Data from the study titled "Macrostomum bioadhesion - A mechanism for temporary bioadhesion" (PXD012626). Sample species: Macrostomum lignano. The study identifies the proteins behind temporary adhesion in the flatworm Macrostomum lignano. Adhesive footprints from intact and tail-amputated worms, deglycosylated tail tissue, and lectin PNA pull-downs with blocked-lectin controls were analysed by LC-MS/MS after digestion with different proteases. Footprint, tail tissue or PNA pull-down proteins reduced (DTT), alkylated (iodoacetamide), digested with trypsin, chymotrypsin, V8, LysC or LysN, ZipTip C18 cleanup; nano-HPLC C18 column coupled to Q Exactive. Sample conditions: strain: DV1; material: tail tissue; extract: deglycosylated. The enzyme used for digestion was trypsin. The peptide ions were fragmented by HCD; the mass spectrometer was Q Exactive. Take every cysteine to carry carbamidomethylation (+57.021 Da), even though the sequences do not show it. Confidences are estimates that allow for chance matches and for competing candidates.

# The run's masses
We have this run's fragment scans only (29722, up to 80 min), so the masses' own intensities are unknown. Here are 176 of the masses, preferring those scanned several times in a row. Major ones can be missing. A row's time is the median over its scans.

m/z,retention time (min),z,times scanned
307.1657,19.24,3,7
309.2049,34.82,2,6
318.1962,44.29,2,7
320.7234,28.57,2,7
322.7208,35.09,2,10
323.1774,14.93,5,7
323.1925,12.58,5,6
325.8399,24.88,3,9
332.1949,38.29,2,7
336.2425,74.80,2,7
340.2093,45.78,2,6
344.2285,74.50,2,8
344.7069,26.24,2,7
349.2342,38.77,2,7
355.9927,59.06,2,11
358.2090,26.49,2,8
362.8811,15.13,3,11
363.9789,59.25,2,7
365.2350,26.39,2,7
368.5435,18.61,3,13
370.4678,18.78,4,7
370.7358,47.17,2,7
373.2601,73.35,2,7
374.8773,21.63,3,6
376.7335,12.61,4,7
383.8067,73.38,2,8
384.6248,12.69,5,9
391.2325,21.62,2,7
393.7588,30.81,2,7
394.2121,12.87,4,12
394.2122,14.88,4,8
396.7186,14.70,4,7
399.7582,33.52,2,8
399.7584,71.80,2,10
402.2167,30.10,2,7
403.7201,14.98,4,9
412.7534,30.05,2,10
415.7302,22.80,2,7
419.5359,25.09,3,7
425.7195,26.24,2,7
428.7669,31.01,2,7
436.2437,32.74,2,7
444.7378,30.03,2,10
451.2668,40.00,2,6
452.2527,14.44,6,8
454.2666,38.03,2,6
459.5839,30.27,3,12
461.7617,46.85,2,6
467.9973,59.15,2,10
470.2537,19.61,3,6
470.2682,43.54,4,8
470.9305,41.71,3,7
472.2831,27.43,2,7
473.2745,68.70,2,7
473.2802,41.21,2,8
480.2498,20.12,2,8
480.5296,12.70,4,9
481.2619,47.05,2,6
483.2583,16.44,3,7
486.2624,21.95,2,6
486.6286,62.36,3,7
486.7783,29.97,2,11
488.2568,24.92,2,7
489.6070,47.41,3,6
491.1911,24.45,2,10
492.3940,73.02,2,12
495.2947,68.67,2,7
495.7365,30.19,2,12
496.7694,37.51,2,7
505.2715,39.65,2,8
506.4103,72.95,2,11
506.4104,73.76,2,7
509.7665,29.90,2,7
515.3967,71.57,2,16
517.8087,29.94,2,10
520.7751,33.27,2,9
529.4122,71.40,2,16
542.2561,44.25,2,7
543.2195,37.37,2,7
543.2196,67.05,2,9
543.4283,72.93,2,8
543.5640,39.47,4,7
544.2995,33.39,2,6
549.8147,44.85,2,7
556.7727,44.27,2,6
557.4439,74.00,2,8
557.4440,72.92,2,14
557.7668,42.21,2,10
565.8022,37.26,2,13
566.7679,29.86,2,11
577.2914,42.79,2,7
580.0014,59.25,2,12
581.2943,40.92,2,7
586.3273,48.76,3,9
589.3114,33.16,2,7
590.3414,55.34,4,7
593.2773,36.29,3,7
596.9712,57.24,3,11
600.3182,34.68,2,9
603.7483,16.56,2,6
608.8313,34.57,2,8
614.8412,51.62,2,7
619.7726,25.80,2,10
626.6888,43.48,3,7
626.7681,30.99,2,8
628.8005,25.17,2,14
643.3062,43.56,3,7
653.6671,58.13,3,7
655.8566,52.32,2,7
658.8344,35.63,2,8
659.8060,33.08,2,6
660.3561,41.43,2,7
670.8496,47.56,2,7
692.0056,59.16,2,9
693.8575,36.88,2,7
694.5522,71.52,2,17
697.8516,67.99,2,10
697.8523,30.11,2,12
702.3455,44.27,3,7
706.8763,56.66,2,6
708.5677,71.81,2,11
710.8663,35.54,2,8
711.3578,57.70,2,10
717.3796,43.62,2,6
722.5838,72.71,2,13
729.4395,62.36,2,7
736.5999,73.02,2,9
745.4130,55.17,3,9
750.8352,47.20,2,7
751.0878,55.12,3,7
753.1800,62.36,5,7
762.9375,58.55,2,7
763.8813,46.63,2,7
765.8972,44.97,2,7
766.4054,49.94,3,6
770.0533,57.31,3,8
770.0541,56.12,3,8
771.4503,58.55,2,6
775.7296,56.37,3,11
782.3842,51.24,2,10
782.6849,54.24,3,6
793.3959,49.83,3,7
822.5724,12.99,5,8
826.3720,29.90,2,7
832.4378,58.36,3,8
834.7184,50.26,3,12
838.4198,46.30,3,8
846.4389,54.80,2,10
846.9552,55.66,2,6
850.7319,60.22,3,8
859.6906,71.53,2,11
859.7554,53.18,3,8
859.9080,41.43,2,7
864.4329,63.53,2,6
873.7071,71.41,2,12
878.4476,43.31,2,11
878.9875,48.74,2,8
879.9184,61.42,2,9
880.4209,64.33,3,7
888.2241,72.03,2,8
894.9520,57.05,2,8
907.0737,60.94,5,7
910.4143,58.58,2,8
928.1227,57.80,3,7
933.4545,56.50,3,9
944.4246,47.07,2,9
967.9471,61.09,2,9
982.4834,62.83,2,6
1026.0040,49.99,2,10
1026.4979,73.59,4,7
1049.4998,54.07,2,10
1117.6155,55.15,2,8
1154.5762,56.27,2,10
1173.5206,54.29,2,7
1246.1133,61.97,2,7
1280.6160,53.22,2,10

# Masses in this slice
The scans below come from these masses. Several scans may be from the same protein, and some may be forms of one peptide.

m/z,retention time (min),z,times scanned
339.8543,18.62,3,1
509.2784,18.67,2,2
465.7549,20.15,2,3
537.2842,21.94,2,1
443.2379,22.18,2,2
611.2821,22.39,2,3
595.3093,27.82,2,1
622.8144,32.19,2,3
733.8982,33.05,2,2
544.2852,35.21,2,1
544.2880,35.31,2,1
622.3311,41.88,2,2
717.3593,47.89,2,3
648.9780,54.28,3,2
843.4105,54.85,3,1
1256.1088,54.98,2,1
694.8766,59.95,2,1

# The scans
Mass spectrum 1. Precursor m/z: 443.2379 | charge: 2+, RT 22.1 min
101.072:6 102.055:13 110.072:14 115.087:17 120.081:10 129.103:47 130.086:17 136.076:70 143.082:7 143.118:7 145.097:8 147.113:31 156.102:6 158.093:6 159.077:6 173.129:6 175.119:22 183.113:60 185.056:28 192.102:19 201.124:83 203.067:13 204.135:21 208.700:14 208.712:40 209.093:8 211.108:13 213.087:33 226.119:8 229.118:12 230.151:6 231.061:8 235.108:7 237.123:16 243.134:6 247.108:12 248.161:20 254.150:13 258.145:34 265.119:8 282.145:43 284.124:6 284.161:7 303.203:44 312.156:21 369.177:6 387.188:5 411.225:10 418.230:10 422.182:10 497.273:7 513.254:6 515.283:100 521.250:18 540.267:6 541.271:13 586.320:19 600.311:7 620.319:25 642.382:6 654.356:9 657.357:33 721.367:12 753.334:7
Proposed peptide: EVAAPDVGK [0.99]
Protein: Uncharacterized protein (BOX15_Mlig021811g1, A0A267E271)
Annotation: 515.283 y5+; 201.124 a2+; 129.103 y1-H2O+; 303.203 y3+; 282.145 b3-H2O+; 258.145 y5++; 657.357 y7+; 147.113 y1+; 204.135 y2+; 312.156 internal PDV; 586.320 y6+; 130.086 y1-NH3+; 211.108 b2-H2O+; 102.055 a1+; 229.118 b2+; 418.230 y4+; 497.273 y5-H2O+; 369.177 internal PDVG; 284.124 internal APD

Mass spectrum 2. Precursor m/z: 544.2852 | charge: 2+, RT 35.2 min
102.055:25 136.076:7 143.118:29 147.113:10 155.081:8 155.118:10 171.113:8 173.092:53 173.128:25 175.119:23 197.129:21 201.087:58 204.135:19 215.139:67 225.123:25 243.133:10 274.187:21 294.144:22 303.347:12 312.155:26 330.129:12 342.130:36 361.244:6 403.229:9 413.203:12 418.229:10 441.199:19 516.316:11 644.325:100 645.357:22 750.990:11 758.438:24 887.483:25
Proposed peptide: AEEIEIEVR [0.99]
Protein: Uncharacterized protein (BOX15_Mlig021811g1, A0A267E271)
Annotation: 201.087 b2+; 173.092 a2+; 887.483 y7+; 102.055 imm(E); 758.438 y6+; 175.119 y1+; 645.357 y5+; 274.187 y2+; 330.129 b3+; 516.316 y4+; 403.229 y3+

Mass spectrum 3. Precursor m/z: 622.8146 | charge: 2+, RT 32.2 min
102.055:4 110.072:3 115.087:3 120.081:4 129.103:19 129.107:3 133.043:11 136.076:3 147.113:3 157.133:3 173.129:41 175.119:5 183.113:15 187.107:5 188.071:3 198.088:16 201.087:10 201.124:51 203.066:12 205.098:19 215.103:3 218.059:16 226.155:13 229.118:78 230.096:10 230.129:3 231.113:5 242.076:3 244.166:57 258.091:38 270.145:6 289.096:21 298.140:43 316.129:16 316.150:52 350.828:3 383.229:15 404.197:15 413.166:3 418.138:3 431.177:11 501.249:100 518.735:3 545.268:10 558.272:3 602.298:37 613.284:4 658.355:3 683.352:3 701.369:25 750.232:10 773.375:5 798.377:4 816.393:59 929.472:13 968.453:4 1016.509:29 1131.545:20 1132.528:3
Proposed peptide: IDSLDVTPCPK [0.99]
Protein: DNA-directed DNA polymerase (A0A1I8JFS8)
Annotation: 501.249 y4+; 229.118 b2+; 816.393 y7+; 244.166 y2+; 316.150 b3+; 201.124 a2+; 298.140 b3-H2O+; 258.091 internal PC; 602.298 y5+; 1016.509 y9+; 701.369 y6+; 1131.545 y10+; 129.103 y1-H2O+; 404.197 y3+; 929.472 y8+; 226.155 y2-H2O+; 203.066 internal DS; 431.177 internal DSLD; 133.043 imm(C(cam)); 230.096 internal PC-CO; 187.107 internal DV-CO; 798.377 y7-H2O+; 215.103 internal DV; 683.352 y6-H2O+; 147.113 y1+

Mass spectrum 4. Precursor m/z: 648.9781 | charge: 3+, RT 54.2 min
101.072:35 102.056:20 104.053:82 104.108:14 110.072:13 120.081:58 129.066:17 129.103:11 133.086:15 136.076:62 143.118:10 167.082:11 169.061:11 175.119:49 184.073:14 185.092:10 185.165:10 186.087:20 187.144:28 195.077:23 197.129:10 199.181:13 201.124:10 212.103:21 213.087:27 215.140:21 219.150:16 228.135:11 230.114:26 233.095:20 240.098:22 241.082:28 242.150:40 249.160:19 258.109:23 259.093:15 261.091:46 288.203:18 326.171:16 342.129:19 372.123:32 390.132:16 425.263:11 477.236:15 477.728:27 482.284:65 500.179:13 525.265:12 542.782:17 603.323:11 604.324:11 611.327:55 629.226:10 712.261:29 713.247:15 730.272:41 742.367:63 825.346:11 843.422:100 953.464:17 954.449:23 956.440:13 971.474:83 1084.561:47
Proposed peptide: QEMEETILQTMEGHLR [0.99]
Protein: Uncharacterized protein (BOX15_Mlig021811g1, A0A267E271)
Annotation: 843.422 y7+; 971.474 y8+; 104.053 imm(M); 482.284 y4+; 742.367 y6+; 611.327 y5+; 175.119 y1+; 1084.561 y9+; 261.091 internal EM; 730.272 b6-H2O+; 242.150 internal LQ; 101.072 a1+; 372.123 b3-NH3+; 187.144 internal TI-CO; 241.082 b2-NH3+; 477.728 y8-NH3++; 230.114 a2+; 258.109 b2+; 954.449 y8-NH3+; 240.098 b2-H2O+; 215.140 internal TI; 102.056 imm(E); 233.095 internal TM; 288.203 y2+; 542.782 y9++; 953.464 y8-H2O+; 390.132 internal EME; 259.093 internal EE; 477.236 y8-H2O++; 956.440 b8-H2O+; 110.072 imm(H); 500.179 b4-H2O+; 425.263 y3+; 629.226 b5-H2O+; 197.129 internal TI-H2O

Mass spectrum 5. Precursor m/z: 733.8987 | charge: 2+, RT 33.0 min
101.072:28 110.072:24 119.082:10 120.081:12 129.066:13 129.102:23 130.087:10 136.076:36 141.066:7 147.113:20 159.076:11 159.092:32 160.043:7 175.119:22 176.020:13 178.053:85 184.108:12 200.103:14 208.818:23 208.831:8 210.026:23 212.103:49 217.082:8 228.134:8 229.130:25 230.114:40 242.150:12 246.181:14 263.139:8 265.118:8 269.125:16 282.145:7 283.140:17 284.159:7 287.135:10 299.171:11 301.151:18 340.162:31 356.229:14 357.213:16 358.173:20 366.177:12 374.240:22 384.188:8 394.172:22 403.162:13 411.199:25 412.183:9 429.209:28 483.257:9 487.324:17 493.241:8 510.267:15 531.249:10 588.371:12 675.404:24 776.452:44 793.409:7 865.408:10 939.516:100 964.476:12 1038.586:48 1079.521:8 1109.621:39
Proposed peptide: AGTQAVYTSTLQVK [0.99]
Protein: DNA-directed DNA polymerase (A0A1I8JFS8)
Annotation: 939.516 y8+; 212.103 b3-H2O+; 1038.586 y9+; 776.452 y7+; 230.114 b3+; 1109.621 y10+; 136.076 imm(Y); 340.162 b4-H2O+; 429.209 b5+; 101.072 a2+; 411.199 b5-H2O+; 675.404 y6+; 129.102 y1-H2O+; 374.240 y3+; 358.173 b4+; 147.113 y1+; 301.151 internal TQA; 487.324 y4+; 283.140 internal TQA-H2O; 269.125 internal GTQ-H2O; 357.213 y3-NH3+; 510.267 b6-H2O+; 246.181 y2+; 200.103 internal QA; 356.229 y3-H2O+; 129.066 b2+; 242.150 internal LQ; 588.371 y5+; 299.171 internal QAV; 159.076 internal GT; 130.087 y1-NH3+; 287.135 internal GTQ; 412.183 b5-NH3+; 228.134 internal QV; 265.118 internal YT; 263.139 internal VY; 141.066 internal GT-H2O

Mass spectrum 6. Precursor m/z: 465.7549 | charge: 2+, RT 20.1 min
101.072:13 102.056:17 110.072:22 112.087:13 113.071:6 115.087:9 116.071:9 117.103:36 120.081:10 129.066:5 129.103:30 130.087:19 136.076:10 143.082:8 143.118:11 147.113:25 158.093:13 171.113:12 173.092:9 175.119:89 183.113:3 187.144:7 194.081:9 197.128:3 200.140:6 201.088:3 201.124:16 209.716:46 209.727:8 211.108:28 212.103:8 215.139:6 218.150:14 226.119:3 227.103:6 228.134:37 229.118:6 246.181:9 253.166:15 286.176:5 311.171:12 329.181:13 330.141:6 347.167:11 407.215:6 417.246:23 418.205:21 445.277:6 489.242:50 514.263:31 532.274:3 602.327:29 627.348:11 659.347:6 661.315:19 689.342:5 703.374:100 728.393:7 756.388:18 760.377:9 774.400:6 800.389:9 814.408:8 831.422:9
Proposed peptide: VQTIAAGDR [0.99]
Protein: Uncharacterized protein (BOX15_Mlig021811g1, A0A267E271)
Annotation: 703.374 y7+; 175.119 y1+; 489.242 y5+; 228.134 b2+; 602.327 y6+; 211.108 b2-NH3+; 418.205 y4+; 756.388 b8+; 329.181 b3+; 101.072 imm(Q); 158.093 y1-NH3+; 112.087 imm(R-NH3); 311.171 b3-H2O+; 347.167 y3+; 115.087 internal AA-CO; 143.082 internal AA; 814.408 y8-NH3+; 728.393 a8+; 187.144 internal TI-CO; 330.141 y3-NH3+; 200.140 a2+; 215.139 internal TI; 407.215 y8-H2O++; 286.176 internal TIA; 129.066 internal AG; 197.128 internal TI-H2O

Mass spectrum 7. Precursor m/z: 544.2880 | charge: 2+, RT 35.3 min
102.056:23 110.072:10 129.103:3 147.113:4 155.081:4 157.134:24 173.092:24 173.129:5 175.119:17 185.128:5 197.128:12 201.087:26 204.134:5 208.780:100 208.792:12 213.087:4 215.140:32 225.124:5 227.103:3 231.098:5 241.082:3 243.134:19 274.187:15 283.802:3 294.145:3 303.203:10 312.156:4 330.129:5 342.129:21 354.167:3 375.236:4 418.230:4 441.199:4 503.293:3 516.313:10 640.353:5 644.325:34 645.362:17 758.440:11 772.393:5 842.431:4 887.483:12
The same precursor as scan 2 and at about the same time. The peaks in common include scan 2's b2+, b3+, y1+, y2+, y4+, y5+, y6+ and y7+.
Proposed peptide: AEEIEIEVR [0.99]
Protein: Uncharacterized protein (BOX15_Mlig021811g1, A0A267E271)
Annotation: 201.087 b2+; 173.092 a2+; 102.056 imm(E); 645.362 y5+; 175.119 y1+; 274.187 y2+; 887.483 y7+; 758.440 y6+; 516.313 y4+; 330.129 b3+

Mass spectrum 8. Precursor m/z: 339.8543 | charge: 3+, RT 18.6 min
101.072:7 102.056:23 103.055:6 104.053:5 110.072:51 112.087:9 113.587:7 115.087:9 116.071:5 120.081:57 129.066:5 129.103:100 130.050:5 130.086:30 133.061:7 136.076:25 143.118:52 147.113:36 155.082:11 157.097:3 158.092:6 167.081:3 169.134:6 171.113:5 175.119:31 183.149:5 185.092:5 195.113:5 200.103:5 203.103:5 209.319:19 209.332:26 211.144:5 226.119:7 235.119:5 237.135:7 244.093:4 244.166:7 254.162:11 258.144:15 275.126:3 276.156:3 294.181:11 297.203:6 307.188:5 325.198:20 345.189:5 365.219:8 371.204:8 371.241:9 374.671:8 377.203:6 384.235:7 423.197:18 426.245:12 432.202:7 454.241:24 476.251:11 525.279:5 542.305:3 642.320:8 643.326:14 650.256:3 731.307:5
Proposed peptide: RPAEAQAFK [0.99]
Protein: Uncharacterized protein (BOX15_Mlig021811g1, A0A267E271)
Annotation: 129.103 y1-H2O+; 120.081 imm(F); 147.113 y1+; 130.086 y1-NH3+; 454.241 b4+; 102.056 imm(E); 325.198 b3+; 426.245 a4+; 254.162 b2+; 476.251 y4-NH3+; 294.181 y2+; 112.087 imm(R-NH3); 365.219 y3+; 101.072 imm(Q); 237.135 b2-NH3+; 297.203 a3+; 307.188 b3-H2O+; 525.279 b5+

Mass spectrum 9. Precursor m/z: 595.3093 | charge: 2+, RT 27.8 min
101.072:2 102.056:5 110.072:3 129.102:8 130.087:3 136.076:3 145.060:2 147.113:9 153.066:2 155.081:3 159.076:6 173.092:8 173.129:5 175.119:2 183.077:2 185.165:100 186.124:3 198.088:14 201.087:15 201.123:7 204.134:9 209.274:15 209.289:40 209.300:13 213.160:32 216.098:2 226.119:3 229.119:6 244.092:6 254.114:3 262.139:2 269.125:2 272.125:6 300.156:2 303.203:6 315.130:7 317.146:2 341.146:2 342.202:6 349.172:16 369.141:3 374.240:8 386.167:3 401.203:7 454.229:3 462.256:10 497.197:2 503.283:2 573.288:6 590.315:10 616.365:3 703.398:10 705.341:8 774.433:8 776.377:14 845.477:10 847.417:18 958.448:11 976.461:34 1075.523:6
Proposed peptide: GSAEAASIEAVGK [0.99]
Protein: Uncharacterized protein (BOX15_Mlig021811g1, A0A267E271)
Annotation: 198.088 b3-H2O+; 703.398 y7+; 845.477 y9+; 204.134 y2+; 147.113 y1+; 774.433 y8+; 129.102 y1-H2O+; 374.240 y4+; 303.203 y3+; 102.056 imm(E); 130.087 y1-NH3+; 186.124 y2-H2O+; 616.365 y6+; 503.283 y5+; 216.098 b3+; 145.060 b2+
Likely also present: LVEAADQLSDK [z=2] - 213.160 b2+; 262.139 y2+; 342.202 b3+; 349.172 y3+; 462.256 y4+; 590.315 y5+; 705.341 y6+; 776.377 y7+; 847.417 y8+; 976.461 y9+; 1075.523 y10+

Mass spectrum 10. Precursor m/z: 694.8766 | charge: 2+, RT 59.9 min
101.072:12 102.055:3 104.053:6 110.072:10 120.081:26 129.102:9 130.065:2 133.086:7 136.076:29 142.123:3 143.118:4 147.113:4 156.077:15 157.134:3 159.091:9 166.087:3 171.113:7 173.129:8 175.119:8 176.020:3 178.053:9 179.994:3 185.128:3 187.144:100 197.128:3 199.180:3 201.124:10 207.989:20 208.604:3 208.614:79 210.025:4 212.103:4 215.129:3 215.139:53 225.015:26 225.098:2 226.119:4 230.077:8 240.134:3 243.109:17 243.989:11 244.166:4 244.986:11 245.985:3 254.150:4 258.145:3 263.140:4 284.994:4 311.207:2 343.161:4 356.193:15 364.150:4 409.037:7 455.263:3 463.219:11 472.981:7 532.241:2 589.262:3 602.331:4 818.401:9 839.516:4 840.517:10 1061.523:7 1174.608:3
Proposed peptide: unassigned

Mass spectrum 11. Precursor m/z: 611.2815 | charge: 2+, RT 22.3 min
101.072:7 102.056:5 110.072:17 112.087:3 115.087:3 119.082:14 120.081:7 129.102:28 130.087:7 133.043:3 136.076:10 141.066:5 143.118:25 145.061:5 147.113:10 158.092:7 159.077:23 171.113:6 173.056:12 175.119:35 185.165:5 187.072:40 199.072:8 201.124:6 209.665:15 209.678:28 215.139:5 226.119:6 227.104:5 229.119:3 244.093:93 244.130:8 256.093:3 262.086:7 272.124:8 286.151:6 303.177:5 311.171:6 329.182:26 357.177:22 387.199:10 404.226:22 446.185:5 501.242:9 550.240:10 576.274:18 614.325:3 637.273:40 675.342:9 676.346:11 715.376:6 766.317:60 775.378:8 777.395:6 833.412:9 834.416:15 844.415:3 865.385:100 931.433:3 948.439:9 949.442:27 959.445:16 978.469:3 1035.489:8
Proposed peptide: DAGIVESSCQR [0.99]
Protein: Uncharacterized protein (BOX15_Mlig021811g1, A0A267E271)
Annotation: 865.385 y7+; 244.093 b3+; 766.317 y6+; 187.072 b2+; 637.273 y5+; 175.119 y1+; 329.182 a4+; 143.118 internal GI-CO; 159.077 a2+; 357.177 b4+; 550.240 y4+; 1035.489 y9+; 101.072 imm(Q); 158.092 y1-NH3+; 201.124 internal VE-CO; 171.113 internal GI; 286.151 y2-NH3+; 102.056 imm(E); 446.185 y3-NH3+; 303.177 y2+; 133.043 imm(C(cam)); 978.469 y8+; 229.119 internal VE; 112.087 imm(R-NH3)

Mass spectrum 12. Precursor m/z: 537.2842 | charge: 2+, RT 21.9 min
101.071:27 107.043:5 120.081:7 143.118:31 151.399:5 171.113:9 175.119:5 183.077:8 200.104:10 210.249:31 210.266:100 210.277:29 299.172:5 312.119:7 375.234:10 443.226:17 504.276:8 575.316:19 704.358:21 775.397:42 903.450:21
Proposed peptide: VAQAEAESIR [0.99]
Protein: Uncharacterized protein (BOX15_Mlig021811g1, A0A267E271)
Annotation: 775.397 y7+; 143.118 a2+; 101.071 imm(Q); 903.450 y8+; 704.358 y6+; 575.316 y5+; 443.226 y8-H2O++; 200.104 internal AQ; 375.234 y3+; 171.113 b2+; 504.276 y4+; 299.172 b3+; 175.119 y1+

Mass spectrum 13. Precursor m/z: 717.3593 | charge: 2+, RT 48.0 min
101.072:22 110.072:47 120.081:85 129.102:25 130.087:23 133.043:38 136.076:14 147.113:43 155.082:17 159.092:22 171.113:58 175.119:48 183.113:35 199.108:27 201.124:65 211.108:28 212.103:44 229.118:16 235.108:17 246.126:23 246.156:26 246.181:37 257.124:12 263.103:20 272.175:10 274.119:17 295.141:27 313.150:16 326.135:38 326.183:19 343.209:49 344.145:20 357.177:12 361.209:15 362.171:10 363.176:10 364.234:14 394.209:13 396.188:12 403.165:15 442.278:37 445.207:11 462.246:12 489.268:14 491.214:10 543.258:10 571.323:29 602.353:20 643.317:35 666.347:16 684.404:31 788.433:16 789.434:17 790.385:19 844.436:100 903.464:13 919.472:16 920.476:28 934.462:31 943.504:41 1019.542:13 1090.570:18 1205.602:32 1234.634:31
Proposed peptide: EVDFVCLEVPAR [0.99]
Protein: DNA-directed DNA polymerase (A0A1I8JFS8)
Annotation: 844.436 y7+; 120.081 imm(F); 201.124 a2+; 343.209 y3+; 175.119 y1+; 943.504 y8+; 326.135 b3-H2O+; 133.043 imm(C(cam)); 442.278 y4+; 1205.602 y10+; 684.404 y6+; 571.323 y5+; 211.108 b2-H2O+; 246.156 y2+; 263.103 internal DF; 344.145 b3+; 326.183 y3-NH3+; 1090.570 y9+; 235.108 internal DF-CO; 229.118 b2+; 403.165 internal CLE; 491.214 b4+; 362.171 internal VDF

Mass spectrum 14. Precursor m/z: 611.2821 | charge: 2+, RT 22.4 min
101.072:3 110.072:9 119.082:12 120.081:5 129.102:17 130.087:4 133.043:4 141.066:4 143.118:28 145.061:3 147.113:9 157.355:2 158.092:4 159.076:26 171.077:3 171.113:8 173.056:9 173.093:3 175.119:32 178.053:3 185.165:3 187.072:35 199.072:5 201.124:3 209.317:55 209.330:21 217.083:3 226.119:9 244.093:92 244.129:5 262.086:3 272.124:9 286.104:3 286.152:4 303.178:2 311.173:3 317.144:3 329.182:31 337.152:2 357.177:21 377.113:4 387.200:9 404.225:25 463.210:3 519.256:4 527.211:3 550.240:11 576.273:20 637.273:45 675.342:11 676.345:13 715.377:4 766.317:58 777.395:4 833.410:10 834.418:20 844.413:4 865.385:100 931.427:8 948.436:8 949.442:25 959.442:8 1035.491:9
The same precursor as scan 11 and at about the same time. Shared peaks include that scan's b4+, y1+, y2+, y4+, y5+, y6+, y7+ and y9+.
Proposed peptide: DAGIVESSCQR [0.99]
Protein: Uncharacterized protein (BOX15_Mlig021811g1, A0A267E271)
Annotation: 865.385 y7+; 244.093 b3+; 766.317 y6+; 637.273 y5+; 187.072 b2+; 175.119 y1+; 329.182 a4+; 143.118 internal GI-CO; 159.076 a2+; 357.177 b4+; 550.240 y4+; 1035.491 y9+; 171.113 internal GI; 199.072 internal ES-H2O; 158.092 y1-NH3+; 133.043 imm(C(cam)); 286.152 y2-NH3+; 101.072 imm(Q); 463.210 y3+; 217.083 internal ES; 303.178 y2+

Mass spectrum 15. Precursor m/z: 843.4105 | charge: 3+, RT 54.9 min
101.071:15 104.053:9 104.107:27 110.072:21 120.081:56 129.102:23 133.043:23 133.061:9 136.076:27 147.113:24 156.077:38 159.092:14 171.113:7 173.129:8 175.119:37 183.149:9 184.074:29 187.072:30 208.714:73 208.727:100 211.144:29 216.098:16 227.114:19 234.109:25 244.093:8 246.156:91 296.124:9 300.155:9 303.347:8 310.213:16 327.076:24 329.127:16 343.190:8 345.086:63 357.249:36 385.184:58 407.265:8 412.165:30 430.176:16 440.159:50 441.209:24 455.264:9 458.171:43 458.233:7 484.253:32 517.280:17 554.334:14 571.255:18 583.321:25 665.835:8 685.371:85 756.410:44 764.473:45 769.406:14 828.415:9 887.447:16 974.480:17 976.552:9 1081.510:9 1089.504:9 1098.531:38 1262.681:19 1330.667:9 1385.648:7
Proposed peptide: IPVPFPLP(+15.99)DTNACDSMAPACPLK picked at isotope +1 [0.90]; alternatively IPVPFP(+15.99)LPDTNACDSMAPACPLK picked at isotope +1 [0.05]
Protein: DNA-directed DNA polymerase (A0A1I8JFS8)
Annotation (top candidate): 685.371 y6+; 120.081 imm(F); 764.473 b7+; 756.410 y7+; 357.249 y3+; 211.144 b2+; 147.113 y1+; 129.102 y1-H2O+; 133.043 imm(C(cam)); 974.480 y9+; 517.280 y4+; 310.213 b3+; 887.447 y8+; 329.127 internal PAC; 554.334 b5+; 455.264 internal PFPL; 104.053 imm(M); 183.149 a2+; 1089.504 y10+; 407.265 b4+; 343.190 y6++

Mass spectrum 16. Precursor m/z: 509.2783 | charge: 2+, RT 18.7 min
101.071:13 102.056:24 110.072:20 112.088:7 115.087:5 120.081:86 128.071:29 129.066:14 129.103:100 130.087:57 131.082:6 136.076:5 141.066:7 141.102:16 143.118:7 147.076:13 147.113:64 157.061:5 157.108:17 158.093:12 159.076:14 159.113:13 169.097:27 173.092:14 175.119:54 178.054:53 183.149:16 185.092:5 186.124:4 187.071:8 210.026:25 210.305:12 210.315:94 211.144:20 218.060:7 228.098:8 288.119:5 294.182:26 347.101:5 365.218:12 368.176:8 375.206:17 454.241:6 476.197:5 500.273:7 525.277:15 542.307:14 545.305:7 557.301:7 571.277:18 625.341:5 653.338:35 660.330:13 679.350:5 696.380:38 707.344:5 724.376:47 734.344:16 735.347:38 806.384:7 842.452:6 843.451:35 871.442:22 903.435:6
Same neutral mass as scan 8, at another charge and at about the same time. The peaks in common include that scan's b4+, b5+, y1+, y2+ and y3+.
Proposed peptide: RPAEAQAFK [0.99]
Protein: Uncharacterized protein (BOX15_Mlig021811g1, A0A267E271)
Annotation: 129.103 y1-H2O+; 120.081 imm(F); 147.113 y1+; 130.087 y1-NH3+; 724.376 b7+; 696.380 a7+; 653.338 b6+; 843.451 a8+; 294.182 y2+; 102.056 imm(E); 871.442 b8+; 525.277 b5+; 101.071 imm(Q); 365.218 y3+; 112.088 imm(R-NH3); 500.273 precursor-H2O++; 454.241 b4+; 707.344 b7-NH3+; 625.341 a6+

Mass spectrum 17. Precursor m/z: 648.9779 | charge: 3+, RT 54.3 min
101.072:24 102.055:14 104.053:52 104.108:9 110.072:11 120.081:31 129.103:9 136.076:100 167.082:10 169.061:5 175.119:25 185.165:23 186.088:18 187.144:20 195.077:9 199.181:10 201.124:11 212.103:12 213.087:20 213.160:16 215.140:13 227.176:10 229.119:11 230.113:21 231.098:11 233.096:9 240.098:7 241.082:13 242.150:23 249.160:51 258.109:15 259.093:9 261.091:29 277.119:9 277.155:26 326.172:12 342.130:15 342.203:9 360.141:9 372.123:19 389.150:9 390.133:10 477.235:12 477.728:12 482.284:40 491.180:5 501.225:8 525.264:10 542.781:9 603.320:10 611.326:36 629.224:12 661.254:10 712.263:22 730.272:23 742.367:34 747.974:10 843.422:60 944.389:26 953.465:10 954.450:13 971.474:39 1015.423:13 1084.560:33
Same precursor as scan 4 and at about the same time. The peaks in common include that scan's y1+, y4+, y5+, y6+, y7+, y8+, y9+ and y9++.
Proposed peptide: QEMEETILQTMEGHLR [0.99]
Protein: Uncharacterized protein (BOX15_Mlig021811g1, A0A267E271)
Annotation: 843.422 y7+; 104.053 imm(M); 482.284 y4+; 971.474 y8+; 611.326 y5+; 742.367 y6+; 1084.560 y9+; 261.091 internal EM; 175.119 y1+; 101.072 a1+; 242.150 internal LQ; 730.272 b6-H2O+; 230.113 a2+; 187.144 internal TI-CO; 213.087 internal ET-H2O; 372.123 b3-NH3+; 342.130 internal EET-H2O; 258.109 b2+; 102.055 imm(E); 954.450 y8-NH3+; 215.140 internal TI; 241.082 b2-NH3+; 477.728 y8-NH3++; 477.235 y8-H2O++; 629.224 b5-H2O+; 110.072 imm(H); 231.098 internal ET; 390.133 internal EME; 953.465 y8-H2O+; 199.181 internal IL-CO; 227.176 internal IL; 259.093 internal EE; 389.150 b3+; 542.781 y9++; 360.141 internal EET; 233.096 internal TM; 240.098 b2-H2O+; 491.180 internal MEET

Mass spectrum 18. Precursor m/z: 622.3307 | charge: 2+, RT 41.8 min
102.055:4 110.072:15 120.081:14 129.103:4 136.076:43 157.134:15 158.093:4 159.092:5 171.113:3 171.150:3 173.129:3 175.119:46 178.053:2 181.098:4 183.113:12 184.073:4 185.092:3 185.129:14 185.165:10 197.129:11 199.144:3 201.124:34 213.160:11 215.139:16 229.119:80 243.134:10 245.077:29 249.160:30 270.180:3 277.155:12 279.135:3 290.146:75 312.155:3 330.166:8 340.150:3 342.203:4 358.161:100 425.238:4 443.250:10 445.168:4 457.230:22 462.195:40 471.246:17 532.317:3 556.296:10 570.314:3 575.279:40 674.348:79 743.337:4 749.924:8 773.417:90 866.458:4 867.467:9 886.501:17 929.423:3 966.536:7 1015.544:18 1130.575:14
Proposed peptide: IDEIVVLGDDR [0.99]
Protein: Uncharacterized protein (BOX15_Mlig021811g1, A0A267E271)
Annotation: 358.161 b3+; 773.417 y7+; 229.119 b2+; 674.348 y6+; 290.146 y2+; 175.119 y1+; 575.279 y5+; 462.195 y4+; 201.124 a2+; 245.077 internal DE; 457.230 internal DEIV; 1015.544 y9+; 471.246 b4+; 886.501 y8+; 215.139 internal EI-CO; 1130.575 y10+; 213.160 internal IV; 185.165 internal IV-CO; 243.134 internal EI; 443.250 a4+; 330.166 a3+; 102.055 imm(E); 158.093 y1-NH3+; 342.203 internal EIV; 445.168 y4-NH3+; 171.150 internal VV-CO; 570.314 b5+; 199.144 internal VV; 340.150 b3-H2O+; 279.135 y5-H2O++; 171.113 internal LG; 270.180 internal VLG

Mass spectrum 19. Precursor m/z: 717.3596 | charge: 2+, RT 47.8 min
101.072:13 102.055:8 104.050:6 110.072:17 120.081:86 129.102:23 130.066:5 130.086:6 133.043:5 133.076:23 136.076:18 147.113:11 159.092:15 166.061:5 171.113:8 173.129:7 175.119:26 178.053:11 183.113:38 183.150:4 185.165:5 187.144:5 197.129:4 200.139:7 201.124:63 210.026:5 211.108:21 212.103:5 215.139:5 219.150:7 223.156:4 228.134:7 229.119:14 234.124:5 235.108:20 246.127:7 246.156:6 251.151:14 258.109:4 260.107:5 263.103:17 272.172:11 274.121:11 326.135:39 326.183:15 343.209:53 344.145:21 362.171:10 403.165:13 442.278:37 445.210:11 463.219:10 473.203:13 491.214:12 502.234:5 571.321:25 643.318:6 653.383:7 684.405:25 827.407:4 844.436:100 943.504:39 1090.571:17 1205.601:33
Same precursor as scan 13 and at about the same time. Recurring here: that scan's y3+, y4+, y5+, y6+, y7+, y8+, y9+ and y10+.
Proposed peptide: EVDFVCLEVPAR [0.99]
Protein: DNA-directed DNA polymerase (A0A1I8JFS8)
Annotation: 844.436 y7+; 120.081 imm(F); 201.124 a2+; 343.209 y3+; 943.504 y8+; 326.135 b3-H2O+; 442.278 y4+; 1205.601 y10+; 175.119 y1+; 684.405 y6+; 571.321 y5+; 344.145 b3+; 211.108 b2-H2O+; 235.108 internal DF-CO; 1090.571 y9+; 263.103 internal DF; 326.183 y3-NH3+; 229.119 b2+; 473.203 b4-H2O+; 403.165 internal CLE; 491.214 b4+; 274.121 internal CL; 362.171 internal VDF; 463.219 a4+; 102.055 a1+; 246.127 internal CL-CO; 246.156 y2+; 133.043 imm(C(cam)); 502.234 internal VCLE; 260.107 internal VC; 827.407 y7-NH3+; 197.129 internal VP

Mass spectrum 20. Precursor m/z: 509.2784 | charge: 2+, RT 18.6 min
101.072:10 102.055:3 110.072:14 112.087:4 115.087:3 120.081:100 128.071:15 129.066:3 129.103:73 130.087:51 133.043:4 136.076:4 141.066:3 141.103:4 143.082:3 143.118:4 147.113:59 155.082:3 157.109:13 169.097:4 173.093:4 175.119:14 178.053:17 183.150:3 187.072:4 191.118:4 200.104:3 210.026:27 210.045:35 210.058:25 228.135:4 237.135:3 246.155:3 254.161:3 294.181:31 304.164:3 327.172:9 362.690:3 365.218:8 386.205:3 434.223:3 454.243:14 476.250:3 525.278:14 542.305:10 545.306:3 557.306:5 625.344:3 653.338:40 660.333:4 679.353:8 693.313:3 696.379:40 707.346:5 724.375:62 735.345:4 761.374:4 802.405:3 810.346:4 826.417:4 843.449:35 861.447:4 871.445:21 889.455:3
Same precursor as scan 16 and at about the same time. The peaks in common include scan 16's b4+, b5+, b6+, b7+, b8+, y1+, y2+ and y3+.
Proposed peptide: RPAEAQAFK [0.99]
Protein: Uncharacterized protein (BOX15_Mlig021811g1, A0A267E271)
Annotation: 120.081 imm(F); 129.103 y1-H2O+; 724.375 b7+; 147.113 y1+; 130.087 y1-NH3+; 653.338 b6+; 696.379 a7+; 843.449 a8+; 294.181 y2+; 871.445 b8+; 525.278 b5+; 454.243 b4+; 101.072 imm(Q); 327.172 b6++; 365.218 y3+; 707.346 b7-NH3+; 112.087 imm(R-NH3); 141.103 internal PA-CO; 861.447 y8+; 169.097 internal PA; 625.344 a6+; 200.104 internal AQ; 254.161 b2+; 237.135 b2-NH3+; 102.055 imm(E); 362.690 b7++; 476.250 y4-NH3+

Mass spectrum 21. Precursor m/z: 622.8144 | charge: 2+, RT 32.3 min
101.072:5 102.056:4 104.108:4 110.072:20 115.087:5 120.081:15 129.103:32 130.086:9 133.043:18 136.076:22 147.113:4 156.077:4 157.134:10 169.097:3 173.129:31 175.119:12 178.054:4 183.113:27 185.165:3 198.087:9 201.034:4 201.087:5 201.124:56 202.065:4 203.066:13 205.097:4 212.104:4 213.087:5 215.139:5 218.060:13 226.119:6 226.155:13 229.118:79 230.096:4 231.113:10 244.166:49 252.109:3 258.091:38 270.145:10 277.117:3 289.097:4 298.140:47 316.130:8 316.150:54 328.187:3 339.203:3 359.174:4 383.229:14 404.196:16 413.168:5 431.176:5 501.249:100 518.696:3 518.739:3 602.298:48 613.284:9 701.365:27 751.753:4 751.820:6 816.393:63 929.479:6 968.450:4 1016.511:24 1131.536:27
Same precursor as scan 3 and at about the same time. The peaks in common include that scan's y3+, y4+, y5+, y6+, y7+, y8+, y9+ and y10+.
Proposed peptide: IDSLDVTPCPK [0.99]
Protein: DNA-directed DNA polymerase (A0A1I8JFS8)
Annotation: 501.249 y4+; 229.118 b2+; 816.393 y7+; 201.124 a2+; 316.150 b3+; 244.166 y2+; 602.298 y5+; 298.140 b3-H2O+; 258.091 internal PC; 129.103 y1-H2O+; 701.365 y6+; 1131.536 y10+; 1016.511 y9+; 133.043 imm(C(cam)); 404.196 y3+; 226.155 y2-H2O+; 203.066 internal DS; 130.086 y1-NH3+; 929.479 y8+; 431.176 internal DSLD; 147.113 y1+; 230.096 internal PC-CO; 328.187 internal LDV

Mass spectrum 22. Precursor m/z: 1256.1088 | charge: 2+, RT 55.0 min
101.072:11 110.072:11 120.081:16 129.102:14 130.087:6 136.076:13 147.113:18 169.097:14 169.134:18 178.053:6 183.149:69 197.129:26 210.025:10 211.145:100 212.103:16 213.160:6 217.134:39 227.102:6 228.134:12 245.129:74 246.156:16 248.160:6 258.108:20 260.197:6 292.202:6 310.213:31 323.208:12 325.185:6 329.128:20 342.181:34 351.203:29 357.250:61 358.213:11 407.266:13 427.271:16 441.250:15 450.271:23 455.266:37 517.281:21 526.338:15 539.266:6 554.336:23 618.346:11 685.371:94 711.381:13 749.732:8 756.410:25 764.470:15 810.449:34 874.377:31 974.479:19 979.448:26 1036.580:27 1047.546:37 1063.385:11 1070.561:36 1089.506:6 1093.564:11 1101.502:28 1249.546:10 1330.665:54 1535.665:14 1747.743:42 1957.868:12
Proposed peptide: IPVPFPLPDTNACDSMAPACPLK [0.99]
Protein: DNA-directed DNA polymerase (A0A1I8JFS8)
Annotation: 211.145 b2+; 685.371 y6+; 245.129 internal PF; 183.149 a2+; 357.250 y3+; 1747.743 y16+; 217.134 internal PF-CO; 455.266 internal PFPL; 342.181 internal PFP; 310.213 b3+; 874.377 y16++; 1101.502 y20++; 197.129 internal PV; 979.448 y18++; 756.410 y7+; 554.336 b5+; 517.281 y4+; 329.128 internal PAC; 974.479 y9+; 169.134 internal PV-CO; 147.113 y1+; 120.081 imm(F); 526.338 a5+; 764.470 b7+; 441.250 internal PVPF; 1535.665 y14+; 169.097 internal AP; 129.102 y1-H2O+; 407.266 b4+; 1957.868 y18+; 358.213 internal FPL; 1249.546 y11+; 539.266 internal PACPL; 292.202 b3-H2O+; 1089.506 y10+; 130.087 y1-NH3+; 260.197 y2+

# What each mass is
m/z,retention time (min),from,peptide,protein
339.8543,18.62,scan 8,RPAEAQAFK,Uncharacterized protein (A0A267E271)
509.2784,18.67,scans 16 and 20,RPAEAQAFK,Uncharacterized protein (A0A267E271)
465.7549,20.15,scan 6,VQTIAAGDR,Uncharacterized protein (A0A267E271)
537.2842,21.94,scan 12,VAQAEAESIR,Uncharacterized protein (A0A267E271)
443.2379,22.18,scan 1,EVAAPDVGK,Uncharacterized protein (A0A267E271)
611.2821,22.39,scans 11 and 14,DAGIVESSCQR,Uncharacterized protein (A0A267E271)
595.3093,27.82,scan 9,GSAEAASIEAVGK,Uncharacterized protein (A0A267E271)
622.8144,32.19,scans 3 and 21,IDSLDVTPCPK,DNA-directed DNA polymerase (A0A1I8JFS8)
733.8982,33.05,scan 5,AGTQAVYTSTLQVK,DNA-directed DNA polymerase (A0A1I8JFS8)
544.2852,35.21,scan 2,AEEIEIEVR,Uncharacterized protein (A0A267E271)
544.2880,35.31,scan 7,AEEIEIEVR,Uncharacterized protein (A0A267E271)
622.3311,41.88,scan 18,IDEIVVLGDDR,Uncharacterized protein (A0A267E271)
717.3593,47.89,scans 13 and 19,EVDFVCLEVPAR,DNA-directed DNA polymerase (A0A1I8JFS8)
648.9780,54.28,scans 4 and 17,QEMEETILQTMEGHLR,Uncharacterized protein (A0A267E271)
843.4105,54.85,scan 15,IPVPFPLP(+15.99)DTNACDSMAPACPLK picked at isotope +1 (site uncertain),DNA-directed DNA polymerase (A0A1I8JFS8)
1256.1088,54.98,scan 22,IPVPFPLPDTNACDSMAPACPLK,DNA-directed DNA polymerase (A0A1I8JFS8)
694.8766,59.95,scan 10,not assigned,-

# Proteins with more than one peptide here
- Scans 1, 2, 4, 6, 7, 8, 9, 11, 12, 14, 16, 17, 18 and 20: 9 peptides of Uncharacterized protein (BOX15_Mlig021811g1, A0A267E271). These scans cover residues 97-112, 136-144, 189-199, 254-262, 288-305, 311-320, 323-335 and 378-388 of its 426 residues.
- Scans 3, 5, 13, 15, 19, 21 and 22: 4 peptides of DNA-directed DNA polymerase (A0A1I8JFS8). These scans cover residues 1329-1339, 1376-1412 and 1431-1442 of its 1444 residues.